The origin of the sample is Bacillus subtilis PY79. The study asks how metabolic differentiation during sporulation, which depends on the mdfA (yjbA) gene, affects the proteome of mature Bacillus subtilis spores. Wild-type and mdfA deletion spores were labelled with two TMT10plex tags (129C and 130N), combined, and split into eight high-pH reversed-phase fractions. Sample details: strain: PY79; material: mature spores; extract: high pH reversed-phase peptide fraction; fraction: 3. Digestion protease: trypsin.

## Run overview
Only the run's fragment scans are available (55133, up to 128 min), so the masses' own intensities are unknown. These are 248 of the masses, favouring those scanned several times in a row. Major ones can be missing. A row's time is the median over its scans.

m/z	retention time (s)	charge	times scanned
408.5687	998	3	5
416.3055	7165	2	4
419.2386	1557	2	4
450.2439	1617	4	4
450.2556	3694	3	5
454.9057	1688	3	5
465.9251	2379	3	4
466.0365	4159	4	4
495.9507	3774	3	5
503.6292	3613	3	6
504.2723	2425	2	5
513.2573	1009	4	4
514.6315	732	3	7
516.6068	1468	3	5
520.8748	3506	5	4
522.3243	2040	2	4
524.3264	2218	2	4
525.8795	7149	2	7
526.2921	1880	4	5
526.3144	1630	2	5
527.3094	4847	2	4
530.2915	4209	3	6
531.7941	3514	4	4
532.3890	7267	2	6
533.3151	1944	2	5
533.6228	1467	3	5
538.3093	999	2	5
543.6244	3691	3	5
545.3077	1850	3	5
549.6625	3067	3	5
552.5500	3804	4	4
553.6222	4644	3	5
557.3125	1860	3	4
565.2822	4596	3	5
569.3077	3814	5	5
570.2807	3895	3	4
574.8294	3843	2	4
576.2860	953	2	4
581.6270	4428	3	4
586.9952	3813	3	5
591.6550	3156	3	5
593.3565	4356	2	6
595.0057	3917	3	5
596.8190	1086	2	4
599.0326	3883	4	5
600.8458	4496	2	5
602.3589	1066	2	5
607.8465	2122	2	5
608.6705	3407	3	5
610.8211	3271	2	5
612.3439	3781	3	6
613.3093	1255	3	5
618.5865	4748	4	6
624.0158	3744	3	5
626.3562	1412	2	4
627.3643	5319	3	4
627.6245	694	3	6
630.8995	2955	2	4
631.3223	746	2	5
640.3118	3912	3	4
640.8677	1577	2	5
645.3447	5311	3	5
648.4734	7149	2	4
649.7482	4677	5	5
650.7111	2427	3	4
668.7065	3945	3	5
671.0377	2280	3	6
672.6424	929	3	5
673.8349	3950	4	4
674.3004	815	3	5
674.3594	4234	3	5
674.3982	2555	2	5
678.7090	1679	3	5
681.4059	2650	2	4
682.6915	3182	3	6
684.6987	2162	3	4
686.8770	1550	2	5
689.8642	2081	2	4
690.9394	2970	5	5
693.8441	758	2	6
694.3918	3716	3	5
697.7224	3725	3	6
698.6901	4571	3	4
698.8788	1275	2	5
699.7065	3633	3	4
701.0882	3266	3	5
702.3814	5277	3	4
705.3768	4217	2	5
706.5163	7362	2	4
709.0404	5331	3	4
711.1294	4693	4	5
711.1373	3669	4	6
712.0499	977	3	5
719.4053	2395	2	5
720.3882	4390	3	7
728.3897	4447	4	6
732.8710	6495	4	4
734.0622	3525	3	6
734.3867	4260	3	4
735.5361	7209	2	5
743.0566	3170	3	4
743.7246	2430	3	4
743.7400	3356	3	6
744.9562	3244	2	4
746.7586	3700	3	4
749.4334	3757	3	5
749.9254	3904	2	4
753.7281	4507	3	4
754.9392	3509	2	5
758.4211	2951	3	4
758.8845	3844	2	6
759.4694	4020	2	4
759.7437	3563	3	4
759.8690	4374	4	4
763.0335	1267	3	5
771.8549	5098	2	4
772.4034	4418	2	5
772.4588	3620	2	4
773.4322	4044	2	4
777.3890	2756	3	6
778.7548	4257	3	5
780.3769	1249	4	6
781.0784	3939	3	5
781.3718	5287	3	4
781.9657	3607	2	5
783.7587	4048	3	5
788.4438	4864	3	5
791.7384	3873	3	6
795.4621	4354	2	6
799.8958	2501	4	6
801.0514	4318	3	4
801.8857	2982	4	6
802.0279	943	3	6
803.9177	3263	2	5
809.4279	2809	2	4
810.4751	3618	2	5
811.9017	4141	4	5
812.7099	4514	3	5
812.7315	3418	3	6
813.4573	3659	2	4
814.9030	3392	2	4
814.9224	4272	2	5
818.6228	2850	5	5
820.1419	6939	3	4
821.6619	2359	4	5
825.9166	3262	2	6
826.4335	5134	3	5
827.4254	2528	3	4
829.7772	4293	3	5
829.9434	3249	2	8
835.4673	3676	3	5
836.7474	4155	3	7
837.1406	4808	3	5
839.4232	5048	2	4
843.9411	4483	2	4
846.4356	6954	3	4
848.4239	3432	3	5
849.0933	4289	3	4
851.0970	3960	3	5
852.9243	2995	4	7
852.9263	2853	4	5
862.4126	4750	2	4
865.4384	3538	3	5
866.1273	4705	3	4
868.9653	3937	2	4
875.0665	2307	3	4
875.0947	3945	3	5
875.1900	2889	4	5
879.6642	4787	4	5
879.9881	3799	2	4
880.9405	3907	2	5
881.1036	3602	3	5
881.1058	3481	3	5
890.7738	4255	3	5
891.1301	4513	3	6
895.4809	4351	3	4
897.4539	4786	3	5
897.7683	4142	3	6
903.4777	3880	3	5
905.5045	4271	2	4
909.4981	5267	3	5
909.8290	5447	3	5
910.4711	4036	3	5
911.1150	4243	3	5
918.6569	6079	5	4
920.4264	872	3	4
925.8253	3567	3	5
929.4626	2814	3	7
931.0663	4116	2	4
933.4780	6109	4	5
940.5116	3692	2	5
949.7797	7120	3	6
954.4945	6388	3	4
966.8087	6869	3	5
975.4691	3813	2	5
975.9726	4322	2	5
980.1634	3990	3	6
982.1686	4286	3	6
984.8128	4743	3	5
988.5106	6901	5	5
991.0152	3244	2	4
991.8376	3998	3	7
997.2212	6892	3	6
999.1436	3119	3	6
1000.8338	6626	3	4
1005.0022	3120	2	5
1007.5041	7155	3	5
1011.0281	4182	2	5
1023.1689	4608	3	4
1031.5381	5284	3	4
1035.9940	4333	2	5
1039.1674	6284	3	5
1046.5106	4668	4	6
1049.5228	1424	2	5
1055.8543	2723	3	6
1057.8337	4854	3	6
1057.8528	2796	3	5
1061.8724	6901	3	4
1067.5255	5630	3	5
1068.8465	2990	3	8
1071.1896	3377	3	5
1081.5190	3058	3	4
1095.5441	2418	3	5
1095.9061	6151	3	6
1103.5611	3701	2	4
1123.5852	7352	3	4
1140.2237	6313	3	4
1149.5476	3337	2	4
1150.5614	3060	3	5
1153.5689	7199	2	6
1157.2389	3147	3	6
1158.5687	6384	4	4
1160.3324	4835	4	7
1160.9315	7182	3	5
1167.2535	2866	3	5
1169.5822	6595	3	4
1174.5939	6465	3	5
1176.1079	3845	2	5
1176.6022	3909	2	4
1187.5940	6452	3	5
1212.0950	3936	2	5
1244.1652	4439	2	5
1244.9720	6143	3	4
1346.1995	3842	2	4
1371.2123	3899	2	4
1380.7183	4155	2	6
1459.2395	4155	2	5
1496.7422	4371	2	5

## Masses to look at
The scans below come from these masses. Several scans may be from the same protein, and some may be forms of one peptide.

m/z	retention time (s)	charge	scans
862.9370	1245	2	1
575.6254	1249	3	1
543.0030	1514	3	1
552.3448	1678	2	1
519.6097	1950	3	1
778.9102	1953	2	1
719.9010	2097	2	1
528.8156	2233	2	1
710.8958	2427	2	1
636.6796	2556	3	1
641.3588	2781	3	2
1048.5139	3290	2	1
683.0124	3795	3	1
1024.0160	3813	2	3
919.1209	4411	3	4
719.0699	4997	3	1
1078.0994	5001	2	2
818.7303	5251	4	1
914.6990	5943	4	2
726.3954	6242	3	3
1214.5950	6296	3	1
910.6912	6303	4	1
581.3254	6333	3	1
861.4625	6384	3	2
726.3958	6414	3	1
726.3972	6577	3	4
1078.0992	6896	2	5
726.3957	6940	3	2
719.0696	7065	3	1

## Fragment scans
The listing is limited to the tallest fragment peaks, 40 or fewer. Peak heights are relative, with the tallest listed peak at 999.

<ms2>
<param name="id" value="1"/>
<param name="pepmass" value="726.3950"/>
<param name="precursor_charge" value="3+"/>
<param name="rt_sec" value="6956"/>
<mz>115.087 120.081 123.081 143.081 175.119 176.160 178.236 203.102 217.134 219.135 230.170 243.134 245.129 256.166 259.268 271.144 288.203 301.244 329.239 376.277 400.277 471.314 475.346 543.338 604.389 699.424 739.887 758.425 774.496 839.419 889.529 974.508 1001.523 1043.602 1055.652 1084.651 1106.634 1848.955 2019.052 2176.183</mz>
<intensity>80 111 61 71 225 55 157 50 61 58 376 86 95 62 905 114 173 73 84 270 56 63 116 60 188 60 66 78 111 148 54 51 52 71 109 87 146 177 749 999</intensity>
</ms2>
Interpretation: [+229.1629]-VAAVEAEGDAQTGINIVLR plus a sodium ion in place of a proton (+21.982 Da), site not determined
Assignment confidence: 40%
Ions assigned:
175.119,y1
288.203,y2
1084.651,y10
739.887,y14++
1848.955,y18
329.239,b1
400.277,b2
471.314,b3
699.424,b5
301.244,a1
230.170,tag ion

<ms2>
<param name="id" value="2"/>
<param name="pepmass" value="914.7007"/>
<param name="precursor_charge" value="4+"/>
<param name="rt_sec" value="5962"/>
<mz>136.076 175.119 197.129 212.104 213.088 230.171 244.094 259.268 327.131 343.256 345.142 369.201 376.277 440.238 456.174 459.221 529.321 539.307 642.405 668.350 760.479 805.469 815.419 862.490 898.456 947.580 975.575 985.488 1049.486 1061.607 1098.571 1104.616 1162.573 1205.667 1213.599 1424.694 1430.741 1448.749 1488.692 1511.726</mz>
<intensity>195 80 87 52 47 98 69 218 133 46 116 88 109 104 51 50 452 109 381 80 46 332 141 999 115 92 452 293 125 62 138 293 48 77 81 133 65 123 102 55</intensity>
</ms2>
Interpretation: [+229.1629]-LADIYGIETQDIYAIGDSPNDLSM[+15.9949]FEVAGHR
Assignment confidence: 50%
Other contenders: [+229.1629]-LADLYGIETQDIYAIGDSPNDLSM[+15.9949]FEVAGHR [50%]
I/L variants: identical fragment masses.
Ions assigned (first sequence):
175.119,y1
369.201,y3
440.238,y4
539.307,y5
668.350,y6
815.419,y7
1049.486,y9
1162.573,y10
1488.692,y13
343.256,b1
529.321,b3
642.405,b4
805.469,b5
862.490,b6
975.575,b7
1104.616,b8
1205.667,b9
1448.749,b11
898.456,y8-CH4SO
985.488,y9-CH4SO
1098.571,y10-CH4SO
1213.599,y11-CH4SO
1424.694,y13-CH4SO
1511.726,y14-CH4SO
1430.741,b11-H2O
947.580,a7
212.104,internal PN
244.094,internal QD
327.131,internal PND
345.142,internal TQD
136.076,imm Y
230.171,tag ion

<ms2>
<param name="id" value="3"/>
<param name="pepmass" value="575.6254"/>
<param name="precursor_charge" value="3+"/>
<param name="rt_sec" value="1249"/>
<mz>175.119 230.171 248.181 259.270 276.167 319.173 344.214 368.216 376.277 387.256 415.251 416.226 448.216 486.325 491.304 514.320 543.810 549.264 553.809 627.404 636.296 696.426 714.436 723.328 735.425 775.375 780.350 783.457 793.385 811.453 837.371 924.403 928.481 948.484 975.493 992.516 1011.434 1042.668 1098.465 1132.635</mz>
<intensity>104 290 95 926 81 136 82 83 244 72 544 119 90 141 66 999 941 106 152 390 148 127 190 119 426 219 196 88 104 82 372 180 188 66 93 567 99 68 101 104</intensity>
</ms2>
Interpretation: [+229.1629]-NAVISSSGGSSTEGSR
Assignment confidence: 99%
Ions assigned:
175.119,y1
319.173,y3
448.216,y4
549.264,y5
636.296,y6
723.328,y7
780.350,y8
837.371,y9
924.403,y10
1011.434,y11
1098.465,y12
344.214,b1
415.251,b2
514.320,b3
627.404,b4
714.436,b5
696.426,b5-H2O
783.457,b6-H2O
387.256,a2
486.325,a3
230.171,tag ion

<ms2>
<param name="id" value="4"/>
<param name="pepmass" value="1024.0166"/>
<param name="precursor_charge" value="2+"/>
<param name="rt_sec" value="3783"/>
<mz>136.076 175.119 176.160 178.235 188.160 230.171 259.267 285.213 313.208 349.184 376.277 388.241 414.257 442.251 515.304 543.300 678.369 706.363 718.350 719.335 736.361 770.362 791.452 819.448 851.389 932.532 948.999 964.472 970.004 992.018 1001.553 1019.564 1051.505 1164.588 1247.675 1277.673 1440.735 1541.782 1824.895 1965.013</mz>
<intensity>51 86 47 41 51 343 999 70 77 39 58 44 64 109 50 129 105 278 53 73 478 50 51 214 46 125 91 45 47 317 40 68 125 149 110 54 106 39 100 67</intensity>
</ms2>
Interpretation: [+229.1629]-M[+15.9949]ETYILSLDQGTTSSR
Assignment confidence: 99%
Ions assigned:
175.119,y1
349.184,y3
736.361,y7
851.389,y8
964.472,y9
1051.505,y10
1164.588,y11
1277.673,y12
1440.735,y13
1541.782,y14
770.362,b4
718.350,y7-H2O
719.335,y7-NH3
442.251,b2-CH4SO
543.300,b3-CH4SO
706.363,b4-CH4SO
819.448,b5-CH4SO
932.532,b6-CH4SO
1019.564,b7-CH4SO
1247.675,b9-CH4SO
992.018,prec-CH4SO++
136.076,imm Y
230.171,tag ion

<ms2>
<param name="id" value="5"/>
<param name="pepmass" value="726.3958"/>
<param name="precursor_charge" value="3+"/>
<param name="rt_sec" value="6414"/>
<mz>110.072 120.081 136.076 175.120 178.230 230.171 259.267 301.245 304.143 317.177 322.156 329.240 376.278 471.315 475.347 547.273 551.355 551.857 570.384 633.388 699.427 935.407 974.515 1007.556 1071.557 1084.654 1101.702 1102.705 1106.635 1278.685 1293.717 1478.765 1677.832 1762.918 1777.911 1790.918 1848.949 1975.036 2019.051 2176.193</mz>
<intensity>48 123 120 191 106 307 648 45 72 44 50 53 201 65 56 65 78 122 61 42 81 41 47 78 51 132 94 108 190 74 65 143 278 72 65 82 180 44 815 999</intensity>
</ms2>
Interpretation: [+229.1629]-VAAVEAEGDAQTGINIVLR with a sodium ion in place of a proton (+21.982 Da) (unlocalised)
Assignment confidence: 90%
Ions assigned:
175.120,y1
1084.654,y10
1278.685,y12
1478.765,y14
1777.911,y17
1848.949,y18
329.240,b1
471.315,b3
570.384,b4
699.427,b5
1677.832,b15
1790.918,b16
301.245,a1
1762.918,a16
230.171,tag ion

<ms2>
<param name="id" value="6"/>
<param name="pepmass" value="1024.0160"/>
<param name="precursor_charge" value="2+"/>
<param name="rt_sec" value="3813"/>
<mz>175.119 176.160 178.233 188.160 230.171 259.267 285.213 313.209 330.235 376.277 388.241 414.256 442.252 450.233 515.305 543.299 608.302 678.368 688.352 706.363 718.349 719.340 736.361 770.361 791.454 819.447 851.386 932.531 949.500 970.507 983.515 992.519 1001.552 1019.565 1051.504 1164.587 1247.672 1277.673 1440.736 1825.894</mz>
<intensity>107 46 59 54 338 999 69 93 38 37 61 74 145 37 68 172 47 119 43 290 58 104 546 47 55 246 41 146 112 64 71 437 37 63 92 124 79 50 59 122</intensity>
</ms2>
Same precursor as scan 4. Recurring here: that scan's b4, y1, y7, y8, y10, y11, y12 and y13.
Interpretation: [+229.1629]-M[+15.9949]ETYILSLDQGTTSSR
Assignment confidence: 99%
Ions assigned:
175.119,y1
450.233,y4
608.302,y6
736.361,y7
851.386,y8
1051.504,y10
1164.587,y11
1277.673,y12
1440.736,y13
770.361,b4
718.349,y7-H2O
719.340,y7-NH3
442.252,b2-CH4SO
543.299,b3-CH4SO
706.363,b4-CH4SO
819.447,b5-CH4SO
932.531,b6-CH4SO
1019.565,b7-CH4SO
1247.672,b9-CH4SO
230.171,tag ion

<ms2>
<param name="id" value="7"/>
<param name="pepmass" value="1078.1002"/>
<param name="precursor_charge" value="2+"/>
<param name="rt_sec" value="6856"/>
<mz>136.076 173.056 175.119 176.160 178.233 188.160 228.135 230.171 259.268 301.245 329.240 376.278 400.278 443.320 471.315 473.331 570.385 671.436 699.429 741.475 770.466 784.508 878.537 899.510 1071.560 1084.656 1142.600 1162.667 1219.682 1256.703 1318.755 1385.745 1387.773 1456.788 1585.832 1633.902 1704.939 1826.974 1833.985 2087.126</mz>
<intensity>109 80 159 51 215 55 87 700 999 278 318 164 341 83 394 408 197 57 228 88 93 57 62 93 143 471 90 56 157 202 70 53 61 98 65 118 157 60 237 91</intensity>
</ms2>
Compared with scan 5, this peptide measures about 21.98 Da lighter. The peaks in common include scan 5's b1, b3, b4, b5, y1 and y10. Moved by the same mass: that scan's y12 to 1256.703, y14 to 1456.788, y18 to 1826.974.
Interpretation: [+229.1629]-VAAVEAEGDAQTGINIVLR
Assignment confidence: 99%
Ions assigned:
175.119,y1
784.508,y7
1084.656,y10
1256.703,y12
1385.745,y13
1456.788,y14
1585.832,y15
1826.974,y18
329.240,b1
400.278,b2
471.315,b3
570.385,b4
699.429,b5
770.466,b6
899.510,b7
1071.560,b9
1142.600,b10
301.245,a1
443.320,a3
671.436,a5
173.056,internal GD
228.135,internal IN
230.171,tag ion

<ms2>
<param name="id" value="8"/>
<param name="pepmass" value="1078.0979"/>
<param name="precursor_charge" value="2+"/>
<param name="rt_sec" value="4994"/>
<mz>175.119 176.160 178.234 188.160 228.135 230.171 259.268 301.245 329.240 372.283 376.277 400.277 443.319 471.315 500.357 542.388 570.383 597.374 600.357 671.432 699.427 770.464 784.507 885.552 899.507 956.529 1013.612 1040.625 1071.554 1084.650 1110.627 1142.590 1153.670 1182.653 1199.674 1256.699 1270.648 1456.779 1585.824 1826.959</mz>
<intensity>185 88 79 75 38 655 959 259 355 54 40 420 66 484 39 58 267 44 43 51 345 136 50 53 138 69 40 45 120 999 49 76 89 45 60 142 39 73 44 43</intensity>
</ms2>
The same precursor as scan 7, but 31 min earlier. Recurring here: scan 7's b10, y1, y7, y10, y12, y14, y15 and y18.
Interpretation: [+229.1629]-VAAVEAEGDAQTGINIVLR
Assignment confidence: 99%
Ions assigned:
175.119,y1
500.357,y4
784.507,y7
885.552,y8
1013.612,y9
1084.650,y10
1199.674,y11
1256.699,y12
1456.779,y14
1585.824,y15
1826.959,y18
329.240,b1
400.277,b2
471.315,b3
570.383,b4
699.427,b5
770.464,b6
899.507,b7
956.529,b8
1071.554,b9
1142.590,b10
1270.648,b11
597.374,y5-NH3
1182.653,y11-NH3
301.245,a1
372.283,a2
443.319,a3
542.388,a4
671.432,a5
228.135,internal IN
230.171,tag ion

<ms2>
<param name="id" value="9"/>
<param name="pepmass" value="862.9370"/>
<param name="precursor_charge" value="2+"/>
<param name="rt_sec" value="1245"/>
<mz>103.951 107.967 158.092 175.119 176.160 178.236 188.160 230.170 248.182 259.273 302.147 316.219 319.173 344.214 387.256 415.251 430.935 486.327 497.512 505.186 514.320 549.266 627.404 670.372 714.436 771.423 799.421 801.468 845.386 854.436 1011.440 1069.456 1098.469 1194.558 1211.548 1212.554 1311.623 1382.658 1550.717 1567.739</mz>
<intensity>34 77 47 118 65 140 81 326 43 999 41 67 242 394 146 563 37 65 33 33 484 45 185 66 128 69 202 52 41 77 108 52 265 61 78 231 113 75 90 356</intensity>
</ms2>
The same neutral mass as scan 3, at another charge and at about the same time. Shared peaks include that scan's b3, b4, b5, y1, y3, y5, y11 and y12.
Interpretation: [+229.1629]-NAVISSSGGSSTEGSR
Assignment confidence: 99%
Ions assigned:
175.119,y1
319.173,y3
549.266,y5
1011.440,y11
1098.469,y12
1211.548,y13
344.214,b1
415.251,b2
514.320,b3
627.404,b4
714.436,b5
801.468,b6
158.092,y1-NH3
302.147,y3-NH3
316.219,a1
387.256,a2
486.327,a3
230.170,tag ion

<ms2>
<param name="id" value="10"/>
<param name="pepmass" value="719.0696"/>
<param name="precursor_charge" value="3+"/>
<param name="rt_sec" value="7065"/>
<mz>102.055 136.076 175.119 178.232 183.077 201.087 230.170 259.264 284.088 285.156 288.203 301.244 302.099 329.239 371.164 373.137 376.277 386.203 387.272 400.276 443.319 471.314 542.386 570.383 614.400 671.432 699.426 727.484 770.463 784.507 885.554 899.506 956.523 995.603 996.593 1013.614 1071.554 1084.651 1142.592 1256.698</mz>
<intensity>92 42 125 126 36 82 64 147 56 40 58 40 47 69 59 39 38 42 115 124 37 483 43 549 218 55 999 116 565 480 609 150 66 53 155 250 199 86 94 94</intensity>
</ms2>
The same neutral mass as scan 7, at another charge, but 3 min later. Recurring here: scan 7's b6, b7, b9, b10, y1, y7, y10 and y12.
Interpretation: [+229.1629]-VAAVEAEGDAQTGINIVLR
Assignment confidence: 99%
Ions assigned:
175.119,y1
288.203,y2
387.272,y3
614.400,y5
727.484,y6
784.507,y7
885.554,y8
1013.614,y9
1084.651,y10
1256.698,y12
329.239,b1
400.276,b2
471.314,b3
570.383,b4
699.426,b5
770.463,b6
899.506,b7
956.523,b8
1071.554,b9
1142.592,b10
995.603,y9-H2O
996.593,y9-NH3
301.244,a1
443.319,a3
542.386,a4
671.432,a5
183.077,internal EA-H2O
201.087,internal EA
284.088,internal EGD-H2O
285.156,internal GIN
302.099,internal EGD
373.137,internal AEGD
386.203,internal TGIN
102.055,imm E
230.170,tag ion

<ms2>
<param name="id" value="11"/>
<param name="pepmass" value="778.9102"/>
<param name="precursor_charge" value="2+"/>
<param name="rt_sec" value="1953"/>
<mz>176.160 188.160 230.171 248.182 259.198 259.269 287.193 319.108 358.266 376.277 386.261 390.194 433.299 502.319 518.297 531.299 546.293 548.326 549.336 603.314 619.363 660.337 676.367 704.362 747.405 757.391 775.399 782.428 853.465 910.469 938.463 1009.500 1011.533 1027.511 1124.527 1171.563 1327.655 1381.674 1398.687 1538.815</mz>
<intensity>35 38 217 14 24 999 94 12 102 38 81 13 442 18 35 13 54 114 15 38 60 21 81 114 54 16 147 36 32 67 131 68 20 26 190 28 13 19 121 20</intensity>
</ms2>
Interpretation: [+229.1629]-GVC[+57.0215]GTAYAN[+0.9840]GK[+229.1629]
Assignment confidence: 99%
Ions assigned:
376.277,y1
433.299,y2
548.326,y3
619.363,y4
782.428,y5
853.465,y6
1011.533,y8
1171.563,y9
287.193,b1
386.261,b2
546.293,b3
603.314,b4
704.362,b5
775.399,b6
938.463,b7
1009.500,b8
1124.527,b9
531.299,y3-NH3
757.391,b6-H2O
259.198,a1
358.266,a2
518.297,a3
676.367,a5
747.405,a6
910.469,a7
319.108,internal C[+57.0215]GT
230.171,tag ion

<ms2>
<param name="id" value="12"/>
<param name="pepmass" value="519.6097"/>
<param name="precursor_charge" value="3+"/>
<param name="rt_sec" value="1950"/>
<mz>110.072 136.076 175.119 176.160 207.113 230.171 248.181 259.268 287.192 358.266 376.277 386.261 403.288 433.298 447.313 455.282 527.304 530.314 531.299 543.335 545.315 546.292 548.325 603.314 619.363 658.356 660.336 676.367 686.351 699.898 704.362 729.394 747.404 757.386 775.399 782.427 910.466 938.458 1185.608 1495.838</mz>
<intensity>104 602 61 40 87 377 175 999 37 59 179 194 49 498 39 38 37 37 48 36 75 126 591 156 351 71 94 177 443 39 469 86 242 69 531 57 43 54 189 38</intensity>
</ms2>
Same neutral mass as scan 11, in a different charge state and at about the same time. The peaks in common include scan 11's b5, b6, b7, y1, y2, y3, y4 and y5.
Interpretation: [+229.1629]-GVC[+57.0215]GTAYAN[+0.9840]GK[+229.1629]
Assignment confidence: 99%
Ions assigned:
376.277,y1
433.298,y2
548.325,y3
619.363,y4
782.427,y5
287.192,b1
386.261,b2
546.292,b3
603.314,b4
704.362,b5
775.399,b6
938.458,b7
530.314,y3-H2O
531.299,y3-NH3
686.351,b5-H2O
757.386,b6-H2O
358.266,a2
676.367,a5
747.404,a6
910.466,a7
136.076,imm Y
230.171,tag ion

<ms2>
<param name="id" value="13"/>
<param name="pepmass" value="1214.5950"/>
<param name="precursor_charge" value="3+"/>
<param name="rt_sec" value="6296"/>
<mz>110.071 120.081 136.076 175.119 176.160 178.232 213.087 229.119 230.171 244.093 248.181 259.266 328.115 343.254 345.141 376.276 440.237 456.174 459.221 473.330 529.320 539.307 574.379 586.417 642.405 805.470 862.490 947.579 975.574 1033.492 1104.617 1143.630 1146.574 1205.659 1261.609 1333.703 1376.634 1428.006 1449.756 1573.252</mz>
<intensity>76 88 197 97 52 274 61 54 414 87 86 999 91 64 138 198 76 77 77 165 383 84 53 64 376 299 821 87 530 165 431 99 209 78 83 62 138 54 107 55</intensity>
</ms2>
Interpretation: [+229.1629]-LADIYGIETQDIYAIGDSPN[+0.9840]DLSMFEVAGHR via the M+1 peak
Assignment confidence: 80%
Other contenders: [+229.1629]-LADIYGIETQ[+0.9840]DIYAIGDSPNDLSMFEVAGHR via the M+1 peak [5%]
Ions assigned (first sequence):
175.119,y1
440.237,y4
539.307,y5
1033.492,y9
1146.574,y10
1261.609,y11
1376.634,y12
343.254,b1
529.320,b3
642.405,b4
805.470,b5
862.490,b6
975.574,b7
1104.617,b8
1205.659,b9
947.579,a7
213.087,internal PN[+0.9840]
229.119,internal DI
244.093,internal QD
328.115,internal PN[+0.9840]D
345.141,internal TQD
110.071,imm H
120.081,imm F
136.076,imm Y
230.171,tag ion

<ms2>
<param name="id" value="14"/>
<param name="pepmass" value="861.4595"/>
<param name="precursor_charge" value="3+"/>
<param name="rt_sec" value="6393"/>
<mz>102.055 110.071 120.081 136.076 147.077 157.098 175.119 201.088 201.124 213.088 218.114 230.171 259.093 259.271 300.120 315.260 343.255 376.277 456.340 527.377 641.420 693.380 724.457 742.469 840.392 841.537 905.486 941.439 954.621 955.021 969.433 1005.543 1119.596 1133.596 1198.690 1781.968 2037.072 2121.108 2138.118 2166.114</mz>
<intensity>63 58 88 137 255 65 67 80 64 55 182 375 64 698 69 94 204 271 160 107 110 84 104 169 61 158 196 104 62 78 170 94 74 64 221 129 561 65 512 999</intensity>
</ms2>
Interpretation: [+229.1629]-LLANTVIEDYRYEVEEVVAQ
Assignment confidence: 99%
Ions assigned:
147.077,y1
218.114,y2
343.255,b1
456.340,b2
527.377,b3
641.420,b4
742.469,b5
841.537,b6
954.621,b7
1198.690,b9
905.486,b13++
955.021,b14++
1133.596,b17++
201.088,y2-NH3
724.457,b5-H2O
315.260,a1
102.055,imm E
136.076,imm Y
230.171,tag ion

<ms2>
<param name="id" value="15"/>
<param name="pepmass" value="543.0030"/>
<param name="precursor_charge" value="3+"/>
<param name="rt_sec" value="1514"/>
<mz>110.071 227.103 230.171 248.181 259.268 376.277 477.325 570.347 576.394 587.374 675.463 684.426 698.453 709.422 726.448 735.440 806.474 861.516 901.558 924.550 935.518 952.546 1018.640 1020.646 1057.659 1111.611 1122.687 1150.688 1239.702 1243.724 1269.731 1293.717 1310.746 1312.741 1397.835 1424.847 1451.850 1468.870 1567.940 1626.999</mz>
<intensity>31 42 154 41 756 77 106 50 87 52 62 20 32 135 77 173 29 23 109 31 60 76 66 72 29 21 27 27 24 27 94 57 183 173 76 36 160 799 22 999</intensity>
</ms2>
Interpretation: [+229.1629]-EK[+229.1629]STFVTK[+229.1629]
Assignment confidence: 35%
Ions assigned:
376.277,y1
477.325,y2
576.394,y3
1150.688,b6
698.453,b2-H2O
1122.687,a6
1626.999,prec
230.171,tag ion

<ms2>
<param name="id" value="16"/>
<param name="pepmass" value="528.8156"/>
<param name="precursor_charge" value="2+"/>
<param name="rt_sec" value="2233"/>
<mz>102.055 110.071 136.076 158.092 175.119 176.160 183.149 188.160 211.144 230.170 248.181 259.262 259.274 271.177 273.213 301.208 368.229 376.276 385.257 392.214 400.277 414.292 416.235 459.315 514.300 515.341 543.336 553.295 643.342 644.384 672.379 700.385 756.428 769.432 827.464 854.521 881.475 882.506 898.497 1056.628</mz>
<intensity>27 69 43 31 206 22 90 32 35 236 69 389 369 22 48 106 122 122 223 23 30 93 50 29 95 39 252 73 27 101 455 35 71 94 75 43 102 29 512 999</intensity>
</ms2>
Interpretation: [+229.1629]-ALEEPIR
Assignment confidence: 99%
Ions assigned:
175.119,y1
385.257,y3
514.300,y4
643.342,y5
756.428,y6
301.208,b1
414.292,b2
543.336,b3
672.379,b4
769.432,b5
158.092,y1-NH3
271.177,y2-NH3
368.229,y3-NH3
273.213,a1
515.341,a3
644.384,a4
1056.628,prec
102.055,imm E
230.170,tag ion

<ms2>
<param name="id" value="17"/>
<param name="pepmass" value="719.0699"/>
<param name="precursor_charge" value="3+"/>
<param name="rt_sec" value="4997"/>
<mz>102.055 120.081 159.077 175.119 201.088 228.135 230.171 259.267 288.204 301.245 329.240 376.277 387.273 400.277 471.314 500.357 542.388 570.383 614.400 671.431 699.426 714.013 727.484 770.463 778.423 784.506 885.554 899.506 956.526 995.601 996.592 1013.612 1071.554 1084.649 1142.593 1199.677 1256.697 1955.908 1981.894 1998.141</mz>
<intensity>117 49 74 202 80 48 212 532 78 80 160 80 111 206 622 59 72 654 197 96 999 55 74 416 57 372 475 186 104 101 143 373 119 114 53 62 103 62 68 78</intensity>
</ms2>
Same precursor as scan 10, but 34 min earlier. The peaks in common include scan 10's y3, y5, y6, y7, y8, y9, y10 and y12.
Interpretation: [+229.1629]-VAAVEAEGDAQTGINIVLR
Assignment confidence: 99%
Ions assigned:
175.119,y1
288.204,y2
387.273,y3
500.357,y4
614.400,y5
727.484,y6
784.506,y7
885.554,y8
1013.612,y9
1084.649,y10
1199.677,y11
1256.697,y12
329.240,b1
400.277,b2
471.314,b3
570.383,b4
699.426,b5
770.463,b6
899.506,b7
956.526,b8
1071.554,b9
1142.593,b10
995.601,y9-H2O
996.592,y9-NH3
301.245,a1
542.388,a4
671.431,a5
159.077,internal TG
201.088,internal EA
228.135,internal IN
102.055,imm E
230.171,tag ion

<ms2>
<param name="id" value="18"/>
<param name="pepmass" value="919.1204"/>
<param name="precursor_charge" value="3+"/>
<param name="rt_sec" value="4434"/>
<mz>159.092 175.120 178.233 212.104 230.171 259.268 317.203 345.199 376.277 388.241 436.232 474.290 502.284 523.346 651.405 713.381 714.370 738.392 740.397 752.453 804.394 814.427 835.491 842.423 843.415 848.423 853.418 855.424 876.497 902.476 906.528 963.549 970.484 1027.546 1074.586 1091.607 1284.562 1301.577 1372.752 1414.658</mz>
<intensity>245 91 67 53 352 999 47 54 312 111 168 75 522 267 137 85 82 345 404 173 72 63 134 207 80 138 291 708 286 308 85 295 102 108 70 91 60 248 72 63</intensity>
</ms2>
Interpretation: [+229.1629]-SANPNEQTDDLWQGAM[+15.9949]TQFK[+229.1629]
Assignment confidence: 99%
Ions assigned:
376.277,y1
523.346,y2
651.405,y3
752.453,y4
1027.546,y7
317.203,b1
388.241,b2
502.284,b3
713.381,b5
842.423,b6
970.484,b7
1301.577,b10
1414.658,b11
835.491,y5-CH4SO
906.528,y6-CH4SO
963.549,y7-CH4SO
1091.607,y8-CH4SO
1284.562,b10-NH3
474.290,a3
814.427,a6
159.092,imm W
230.171,tag ion

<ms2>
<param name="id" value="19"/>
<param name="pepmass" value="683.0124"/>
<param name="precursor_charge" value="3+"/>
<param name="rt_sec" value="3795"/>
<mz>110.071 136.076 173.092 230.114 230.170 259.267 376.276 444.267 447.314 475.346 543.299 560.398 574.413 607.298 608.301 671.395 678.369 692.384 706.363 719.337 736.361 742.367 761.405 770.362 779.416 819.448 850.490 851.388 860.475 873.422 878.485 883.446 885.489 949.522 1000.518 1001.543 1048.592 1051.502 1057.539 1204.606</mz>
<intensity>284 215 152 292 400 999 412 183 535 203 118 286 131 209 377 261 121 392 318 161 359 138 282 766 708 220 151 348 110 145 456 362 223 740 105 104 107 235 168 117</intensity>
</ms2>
Same neutral mass as scan 6, in a different charge state and at about the same time. The peaks in common include that scan's b4, y6, y7, y8 and y10.
Interpretation: [+229.1629]-M[+15.9949]ETYILSLDQGTTSSR
Assignment confidence: 90%
Ions assigned:
608.301,y6
736.361,y7
851.388,y8
1051.502,y10
607.298,b3
770.362,b4
883.446,b5
719.337,y7-NH3
543.299,b3-CH4SO
706.363,b4-CH4SO
819.448,b5-CH4SO
742.367,a4
136.076,imm Y
230.170,tag ion
Apparently also in the isolation window: [+229.1629]-VDVQVDDGFM[+15.9949]HIAK[+229.1629]/3 at m/z 683.36, with y1 376.276, b2 444.267, y2 447.314, y3 560.398, b4 671.395, b6 885.489, b7 1000.518, b8 1057.539, b9 1204.606

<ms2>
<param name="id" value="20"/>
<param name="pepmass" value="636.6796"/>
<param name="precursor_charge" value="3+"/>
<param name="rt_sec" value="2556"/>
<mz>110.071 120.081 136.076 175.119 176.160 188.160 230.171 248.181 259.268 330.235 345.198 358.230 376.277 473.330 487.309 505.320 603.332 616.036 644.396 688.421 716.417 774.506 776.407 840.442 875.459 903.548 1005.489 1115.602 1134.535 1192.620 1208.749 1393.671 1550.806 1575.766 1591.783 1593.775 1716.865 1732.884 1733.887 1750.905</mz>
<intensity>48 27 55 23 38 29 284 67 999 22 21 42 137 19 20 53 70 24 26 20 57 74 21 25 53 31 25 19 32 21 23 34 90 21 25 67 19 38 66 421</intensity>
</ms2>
Interpretation: [+229.1629]-QTSGIC[+57.0215]EELREK[+229.1629]
Assignment confidence: 99%
Ions assigned:
376.277,y1
505.320,y2
774.506,y4
903.548,y5
1192.620,y7
1550.806,y11
358.230,b1
603.332,b4
716.417,b5
1005.489,b7
1134.535,b8
487.309,y2-H2O
644.396,y3-NH3
330.235,a1
688.421,a5
230.171,tag ion

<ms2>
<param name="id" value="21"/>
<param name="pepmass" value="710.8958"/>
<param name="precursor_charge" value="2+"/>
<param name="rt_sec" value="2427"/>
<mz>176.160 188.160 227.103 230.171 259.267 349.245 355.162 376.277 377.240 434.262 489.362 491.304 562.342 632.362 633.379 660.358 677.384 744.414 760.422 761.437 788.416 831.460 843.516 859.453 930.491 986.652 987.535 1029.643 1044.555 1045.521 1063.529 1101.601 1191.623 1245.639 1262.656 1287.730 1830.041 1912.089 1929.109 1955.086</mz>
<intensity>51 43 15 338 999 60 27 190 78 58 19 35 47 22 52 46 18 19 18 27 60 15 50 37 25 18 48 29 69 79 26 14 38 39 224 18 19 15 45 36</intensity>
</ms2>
Interpretation: [+229.1629]-FGPEQAADK[+229.1629]
Assignment confidence: 99%
Ions assigned:
376.277,y1
491.304,y2
562.342,y3
633.379,y4
761.437,y5
987.535,y7
1044.555,y8
377.240,b1
434.262,b2
660.358,b4
788.416,b5
859.453,b6
930.491,b7
1045.521,b8
744.414,y5-NH3
349.245,a1
632.362,a4
760.422,a5
831.460,a6
355.162,internal PEQ
230.171,tag ion

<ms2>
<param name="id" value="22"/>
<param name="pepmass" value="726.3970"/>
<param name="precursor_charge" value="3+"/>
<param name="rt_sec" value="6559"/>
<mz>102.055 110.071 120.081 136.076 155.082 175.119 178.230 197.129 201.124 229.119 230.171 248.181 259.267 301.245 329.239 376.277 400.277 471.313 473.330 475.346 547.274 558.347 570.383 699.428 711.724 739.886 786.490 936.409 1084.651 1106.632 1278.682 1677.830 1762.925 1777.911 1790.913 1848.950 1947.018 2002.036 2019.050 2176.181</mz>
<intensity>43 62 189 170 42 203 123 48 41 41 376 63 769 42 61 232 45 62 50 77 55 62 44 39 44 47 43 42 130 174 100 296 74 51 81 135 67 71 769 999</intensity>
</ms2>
Same precursor as scan 5, but 2 min later. A modification may sit on another residue here, which would move the fragments between the two sites. Recurring here: scan 5's b4, b5, b15, b16, y1, y10, y17 and y18.
Interpretation: [+229.1629]-VAAVEAEGDAQTGINIVLR with a sodium ion in place of a proton (+21.982 Da) (unlocalised)
Assignment confidence: 90%
Ions assigned:
175.119,y1
1084.651,y10
739.886,y14++
1777.911,y17
1848.950,y18
329.239,b1
400.277,b2
471.313,b3
570.383,b4
699.428,b5
1677.830,b15
1790.913,b16
301.245,a1
1762.925,a16
102.055,imm E
230.171,tag ion

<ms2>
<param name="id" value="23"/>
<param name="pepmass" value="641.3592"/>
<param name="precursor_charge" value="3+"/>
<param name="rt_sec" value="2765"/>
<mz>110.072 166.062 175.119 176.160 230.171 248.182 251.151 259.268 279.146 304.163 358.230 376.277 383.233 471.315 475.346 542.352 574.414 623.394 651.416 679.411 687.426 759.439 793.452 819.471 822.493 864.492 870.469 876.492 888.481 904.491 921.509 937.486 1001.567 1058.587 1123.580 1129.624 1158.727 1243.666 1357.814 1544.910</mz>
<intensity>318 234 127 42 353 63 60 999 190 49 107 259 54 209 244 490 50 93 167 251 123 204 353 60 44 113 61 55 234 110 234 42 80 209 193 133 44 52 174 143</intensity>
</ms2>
Interpretation: [+229.1629]-QIAHNAGLEGSVIVER
Assignment confidence: 99%
Ions assigned:
175.119,y1
304.163,y2
759.439,y7
888.481,y8
1001.567,y9
1058.587,y10
1129.624,y11
1243.666,y12
358.230,b1
471.315,b2
542.352,b3
679.411,b4
793.452,b5
864.492,b6
921.509,b7
870.469,y8-H2O
904.491,b7-NH3
651.416,a4
110.072,imm H
230.171,tag ion

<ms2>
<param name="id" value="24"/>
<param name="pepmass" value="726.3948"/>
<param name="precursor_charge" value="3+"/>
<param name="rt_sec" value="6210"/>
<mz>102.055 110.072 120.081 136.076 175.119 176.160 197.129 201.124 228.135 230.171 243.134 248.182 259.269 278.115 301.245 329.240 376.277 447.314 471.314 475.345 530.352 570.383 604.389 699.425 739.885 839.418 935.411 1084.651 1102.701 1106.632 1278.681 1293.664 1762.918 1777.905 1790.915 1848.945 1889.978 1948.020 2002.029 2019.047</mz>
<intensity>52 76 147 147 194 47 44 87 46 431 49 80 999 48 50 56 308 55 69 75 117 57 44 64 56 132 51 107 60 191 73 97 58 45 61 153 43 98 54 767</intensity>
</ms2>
The same precursor as scan 5, but 3 min earlier. Recurring here: scan 5's b4, b5, b16, y1, y10, y12, y17 and y18.
Interpretation: [+229.1629]-VAAVEAEGDAQTGINIVLR with a sodium ion in place of a proton (+21.982 Da); the site is not settled
Assignment confidence: 90%
Ions assigned:
175.119,y1
1084.651,y10
1278.681,y12
739.885,y14++
1777.905,y17
1848.945,y18
329.240,b1
471.314,b3
570.383,b4
699.425,b5
1790.915,b16
1889.978,b17
301.245,a1
1762.918,a16
102.055,imm E
230.171,tag ion

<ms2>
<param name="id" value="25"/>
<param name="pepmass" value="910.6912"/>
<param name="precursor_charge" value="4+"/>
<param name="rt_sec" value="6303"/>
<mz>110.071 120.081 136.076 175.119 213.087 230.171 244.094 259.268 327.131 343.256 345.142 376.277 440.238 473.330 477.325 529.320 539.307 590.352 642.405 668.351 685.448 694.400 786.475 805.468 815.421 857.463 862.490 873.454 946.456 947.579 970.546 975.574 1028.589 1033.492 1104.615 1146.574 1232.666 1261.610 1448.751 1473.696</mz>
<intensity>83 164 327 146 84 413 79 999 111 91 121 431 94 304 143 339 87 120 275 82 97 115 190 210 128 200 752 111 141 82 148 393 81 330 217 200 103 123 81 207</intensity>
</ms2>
Interpretation: [+229.1629]-LADIYGIETQDIYAIGDSPNDLSMFEVAGHR
Assignment confidence: 45%
Other contenders: [+229.1629]-LADLYGIETQDIYAIGDSPNDLSMFEVAGHR [45%]
I/L variants: identical fragment masses.
Ions assigned (first sequence):
175.119,y1
440.238,y4
539.307,y5
668.351,y6
815.421,y7
946.456,y8
1033.492,y9
1146.574,y10
1261.610,y11
343.256,b1
529.320,b3
642.405,b4
805.468,b5
862.490,b6
975.574,b7
1104.615,b8
1448.751,b11
947.579,a7
244.094,internal QD
327.131,internal PND
345.142,internal TQD
110.071,imm H
120.081,imm F
136.076,imm Y
230.171,tag ion

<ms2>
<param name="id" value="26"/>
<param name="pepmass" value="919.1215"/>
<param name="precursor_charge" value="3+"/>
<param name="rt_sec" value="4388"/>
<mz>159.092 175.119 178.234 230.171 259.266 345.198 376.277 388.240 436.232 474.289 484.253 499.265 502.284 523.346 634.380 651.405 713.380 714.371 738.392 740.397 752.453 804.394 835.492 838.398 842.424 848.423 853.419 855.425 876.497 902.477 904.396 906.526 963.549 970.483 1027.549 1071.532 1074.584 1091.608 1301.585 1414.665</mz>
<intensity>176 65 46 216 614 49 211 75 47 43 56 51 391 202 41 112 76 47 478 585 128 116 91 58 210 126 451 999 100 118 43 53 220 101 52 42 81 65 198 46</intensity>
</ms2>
Same precursor as scan 18. Shared peaks include scan 18's b7, b10, b11, y1, y2, y3, y4 and y7.
Interpretation: [+229.1629]-SANPNEQTDDLWQGAM[+15.9949]TQFK[+229.1629]
Assignment confidence: 99%
Ions assigned:
376.277,y1
523.346,y2
651.405,y3
752.453,y4
1027.549,y7
388.240,b2
502.284,b3
713.380,b5
842.424,b6
970.483,b7
1071.532,b8
1301.585,b10
1414.665,b11
634.380,y3-NH3
835.492,y5-CH4SO
906.526,y6-CH4SO
963.549,y7-CH4SO
1091.608,y8-CH4SO
474.289,a3
159.092,imm W
230.171,tag ion

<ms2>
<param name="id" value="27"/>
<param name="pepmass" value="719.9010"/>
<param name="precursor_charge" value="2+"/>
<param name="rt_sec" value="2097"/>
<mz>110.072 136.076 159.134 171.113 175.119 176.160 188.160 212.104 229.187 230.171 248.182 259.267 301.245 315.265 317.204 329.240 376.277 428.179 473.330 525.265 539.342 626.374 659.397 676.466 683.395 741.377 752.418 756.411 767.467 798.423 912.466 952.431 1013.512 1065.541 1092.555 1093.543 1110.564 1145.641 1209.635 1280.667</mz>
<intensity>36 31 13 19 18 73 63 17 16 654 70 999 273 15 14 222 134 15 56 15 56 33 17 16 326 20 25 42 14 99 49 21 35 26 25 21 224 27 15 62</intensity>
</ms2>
Interpretation: [+229.1629]-VPTNN[+0.9840]GSYK[+229.1629]
Assignment confidence: 99%
Ions assigned:
376.277,y1
539.342,y2
626.374,y3
683.395,y4
798.423,y5
912.466,y6
1013.512,y7
1110.564,y8
329.240,b1
756.411,b5
1092.555,y8-H2O
1093.543,y8-NH3
301.245,a1
428.179,internal PTNN[+0.9840]
136.076,imm Y
230.171,tag ion

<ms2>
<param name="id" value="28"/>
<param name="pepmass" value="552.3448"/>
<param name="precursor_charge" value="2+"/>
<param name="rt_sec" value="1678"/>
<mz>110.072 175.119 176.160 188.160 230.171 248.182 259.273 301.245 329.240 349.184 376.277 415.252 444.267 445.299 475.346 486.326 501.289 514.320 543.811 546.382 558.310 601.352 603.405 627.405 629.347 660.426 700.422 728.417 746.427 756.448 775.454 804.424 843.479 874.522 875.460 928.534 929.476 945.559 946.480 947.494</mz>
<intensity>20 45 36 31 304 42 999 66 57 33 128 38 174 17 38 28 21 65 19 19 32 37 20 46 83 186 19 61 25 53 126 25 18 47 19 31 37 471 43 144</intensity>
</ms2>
Interpretation: [+229.1629]-VDGGAVK[+229.1629]
Assignment confidence: 99%
Ions assigned:
376.277,y1
475.346,y2
546.382,y3
603.405,y4
660.426,y5
775.454,y6
329.240,b1
444.267,b2
501.289,b3
558.310,b4
629.347,b5
728.417,b6
301.245,a1
601.352,a5
700.422,a6
230.171,tag ion
Apparently also in the isolation window: [+229.1629]-ANVLESSR/2 at m/z 552.81, with y1 175.119, y3 349.184, b2 415.252, b3 514.320, b4 627.405, b5 756.448, y7 804.424, b6 843.479

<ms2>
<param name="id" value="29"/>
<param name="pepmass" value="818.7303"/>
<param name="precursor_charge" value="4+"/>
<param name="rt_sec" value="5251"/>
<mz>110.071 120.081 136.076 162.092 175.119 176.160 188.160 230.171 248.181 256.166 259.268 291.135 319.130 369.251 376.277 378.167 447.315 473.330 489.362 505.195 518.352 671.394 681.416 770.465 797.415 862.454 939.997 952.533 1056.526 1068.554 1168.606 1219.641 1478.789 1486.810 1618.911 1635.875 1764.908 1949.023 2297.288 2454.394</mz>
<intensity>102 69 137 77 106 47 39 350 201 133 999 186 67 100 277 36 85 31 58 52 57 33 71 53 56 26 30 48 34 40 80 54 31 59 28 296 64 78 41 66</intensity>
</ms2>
Interpretation: no reliable match

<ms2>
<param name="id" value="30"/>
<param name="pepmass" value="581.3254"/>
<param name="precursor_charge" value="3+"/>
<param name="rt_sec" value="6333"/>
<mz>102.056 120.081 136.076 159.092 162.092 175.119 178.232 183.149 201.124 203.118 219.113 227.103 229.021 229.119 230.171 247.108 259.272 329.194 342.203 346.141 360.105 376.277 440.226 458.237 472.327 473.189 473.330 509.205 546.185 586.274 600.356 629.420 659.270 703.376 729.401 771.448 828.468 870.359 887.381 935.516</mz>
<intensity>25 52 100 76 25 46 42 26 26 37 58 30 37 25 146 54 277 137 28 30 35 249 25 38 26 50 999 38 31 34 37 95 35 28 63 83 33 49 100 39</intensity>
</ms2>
Interpretation: WDDELLDILGVPK[+229.1629]
Assignment confidence: 99%
Ions assigned:
376.277,y1
473.330,y2
629.420,y4
546.185,b4
659.270,b5
887.381,b7
201.124,internal LD-CO
229.119,internal LD
342.203,internal LLD
360.105,internal DDE
473.189,internal DDEL
102.056,imm E
159.092,imm W
230.171,tag ion

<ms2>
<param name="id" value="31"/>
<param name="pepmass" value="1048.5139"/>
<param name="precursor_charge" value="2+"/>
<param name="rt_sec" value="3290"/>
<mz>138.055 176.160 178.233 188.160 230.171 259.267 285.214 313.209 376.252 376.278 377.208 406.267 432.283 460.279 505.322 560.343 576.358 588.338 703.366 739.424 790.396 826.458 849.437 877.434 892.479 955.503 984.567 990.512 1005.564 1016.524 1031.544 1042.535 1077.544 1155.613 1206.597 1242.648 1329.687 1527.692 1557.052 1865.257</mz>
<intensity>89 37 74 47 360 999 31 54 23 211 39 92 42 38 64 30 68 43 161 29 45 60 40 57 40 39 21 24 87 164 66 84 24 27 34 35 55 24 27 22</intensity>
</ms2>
Interpretation: [+229.1629]-M[+15.9949]FQDSSLSESYAEK[+229.1629]
Assignment confidence: 99%
Ions assigned:
376.278,y1
505.322,y2
576.358,y3
739.424,y4
826.458,y5
955.503,y6
1042.535,y7
1155.613,y8
1242.648,y9
1329.687,y10
377.208,b1
460.279,b2-CH4SO
588.338,b3-CH4SO
703.366,b4-CH4SO
790.396,b5-CH4SO
877.434,b6-CH4SO
990.512,b7-CH4SO
1077.544,b8-CH4SO
1206.597,b9-CH4SO
1016.524,prec-CH4SO++
230.171,tag ion

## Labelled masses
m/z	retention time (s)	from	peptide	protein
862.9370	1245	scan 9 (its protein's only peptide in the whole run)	[+229.1629]-NAVISSSGGSSTEGSR	yobO (rests on one peptide)
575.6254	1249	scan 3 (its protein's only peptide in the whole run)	[+229.1629]-NAVISSSGGSSTEGSR	yobO (rests on one peptide)
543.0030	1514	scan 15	[+229.1629]-EK[+229.1629]STFVTK[+229.1629] (only a guess)	ywtE, if the peptide is right
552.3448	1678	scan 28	[+229.1629]-VDGGAVK[+229.1629]	glpK
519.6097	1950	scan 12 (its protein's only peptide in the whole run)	[+229.1629]-GVC[+57.0215]GTAYAN[+0.9840]GK[+229.1629]	ytsP (rests on one peptide)
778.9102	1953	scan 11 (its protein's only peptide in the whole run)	[+229.1629]-GVC[+57.0215]GTAYAN[+0.9840]GK[+229.1629]	ytsP (rests on one peptide)
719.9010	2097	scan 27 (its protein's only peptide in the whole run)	[+229.1629]-VPTNN[+0.9840]GSYK[+229.1629]	argR (rests on one peptide)
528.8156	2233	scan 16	[+229.1629]-ALEEPIR	groEL
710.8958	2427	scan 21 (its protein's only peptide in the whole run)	[+229.1629]-FGPEQAADK[+229.1629]	yukJ (rests on one peptide)
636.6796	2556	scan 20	[+229.1629]-QTSGIC[+57.0215]EELREK[+229.1629]	glpK
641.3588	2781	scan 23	[+229.1629]-QIAHNAGLEGSVIVER	groEL
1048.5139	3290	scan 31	[+229.1629]-M[+15.9949]FQDSSLSESYAEK[+229.1629]	glpK
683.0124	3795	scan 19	[+229.1629]-M[+15.9949]ETYILSLDQGTTSSR	glpK
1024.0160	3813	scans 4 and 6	[+229.1629]-M[+15.9949]ETYILSLDQGTTSSR	glpK
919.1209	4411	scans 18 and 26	[+229.1629]-SANPNEQTDDLWQGAM[+15.9949]TQFK[+229.1629]	ywtE
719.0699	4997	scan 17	[+229.1629]-VAAVEAEGDAQTGINIVLR	groEL
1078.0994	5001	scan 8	[+229.1629]-VAAVEAEGDAQTGINIVLR	groEL
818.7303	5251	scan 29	unassigned	-
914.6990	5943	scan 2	[+229.1629]-LADIYGIETQDIYAIGDSPNDLSM[+15.9949]FEVAGHR (I or L uncertain)	ywtE
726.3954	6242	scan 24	[+229.1629]-VAAVEAEGDAQTGINIVLR with a sodium ion in place of a proton (+21.982 Da) (unlocalised)	groEL
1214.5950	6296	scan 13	[+229.1629]-LADIYGIETQDIYAIGDSPN[+0.9840]DLSMFEVAGHR via the M+1 peak (uncertain)	ywtE
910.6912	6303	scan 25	[+229.1629]-LADIYGIETQDIYAIGDSPNDLSMFEVAGHR (I or L uncertain)	ywtE
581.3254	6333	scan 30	WDDELLDILGVPK[+229.1629]	glpK
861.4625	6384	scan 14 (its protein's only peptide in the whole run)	[+229.1629]-LLANTVIEDYRYEVEEVVAQ	purS (rests on one peptide)
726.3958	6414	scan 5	[+229.1629]-VAAVEAEGDAQTGINIVLR and a sodium ion in place of a proton (+21.982 Da), position not fixed by the fragments	groEL
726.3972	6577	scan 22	[+229.1629]-VAAVEAEGDAQTGINIVLR, carrying a sodium ion in place of a proton (+21.982 Da) at an undetermined site	groEL
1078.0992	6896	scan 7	[+229.1629]-VAAVEAEGDAQTGINIVLR	groEL
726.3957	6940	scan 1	[+229.1629]-VAAVEAEGDAQTGINIVLR with a sodium ion in place of a proton (+21.982 Da) (unlocalised) (only a guess)	groEL, if the peptide is right
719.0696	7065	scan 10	[+229.1629]-VAAVEAEGDAQTGINIVLR	groEL

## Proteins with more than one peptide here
- Scans 2, 13, 18, 25 and 26: 2 peptides of 5-amino-6-(5-phospho-D-ribitylamino)uracil phosphatase YwtE (ywtE, P96741). These scans cover residues 126-145 and 217-247 of its 286 residues. Scan 15 may belong here too.
- Scans 4, 6, 19, 20, 28, 30 and 31: 5 peptides of Glycerol kinase (glpK, P18157). These scans cover residues 1-16, 106-117, 198-210, 321-334 and 407-413 of its 496 residues.
- Scans 5, 7, 8, 10, 16, 17, 22, 23 and 24: 3 peptides of Chaperonin GroEL (groEL, P28598). These scans cover residues 424-465 of its 544 residues. Scan 1 may belong here too.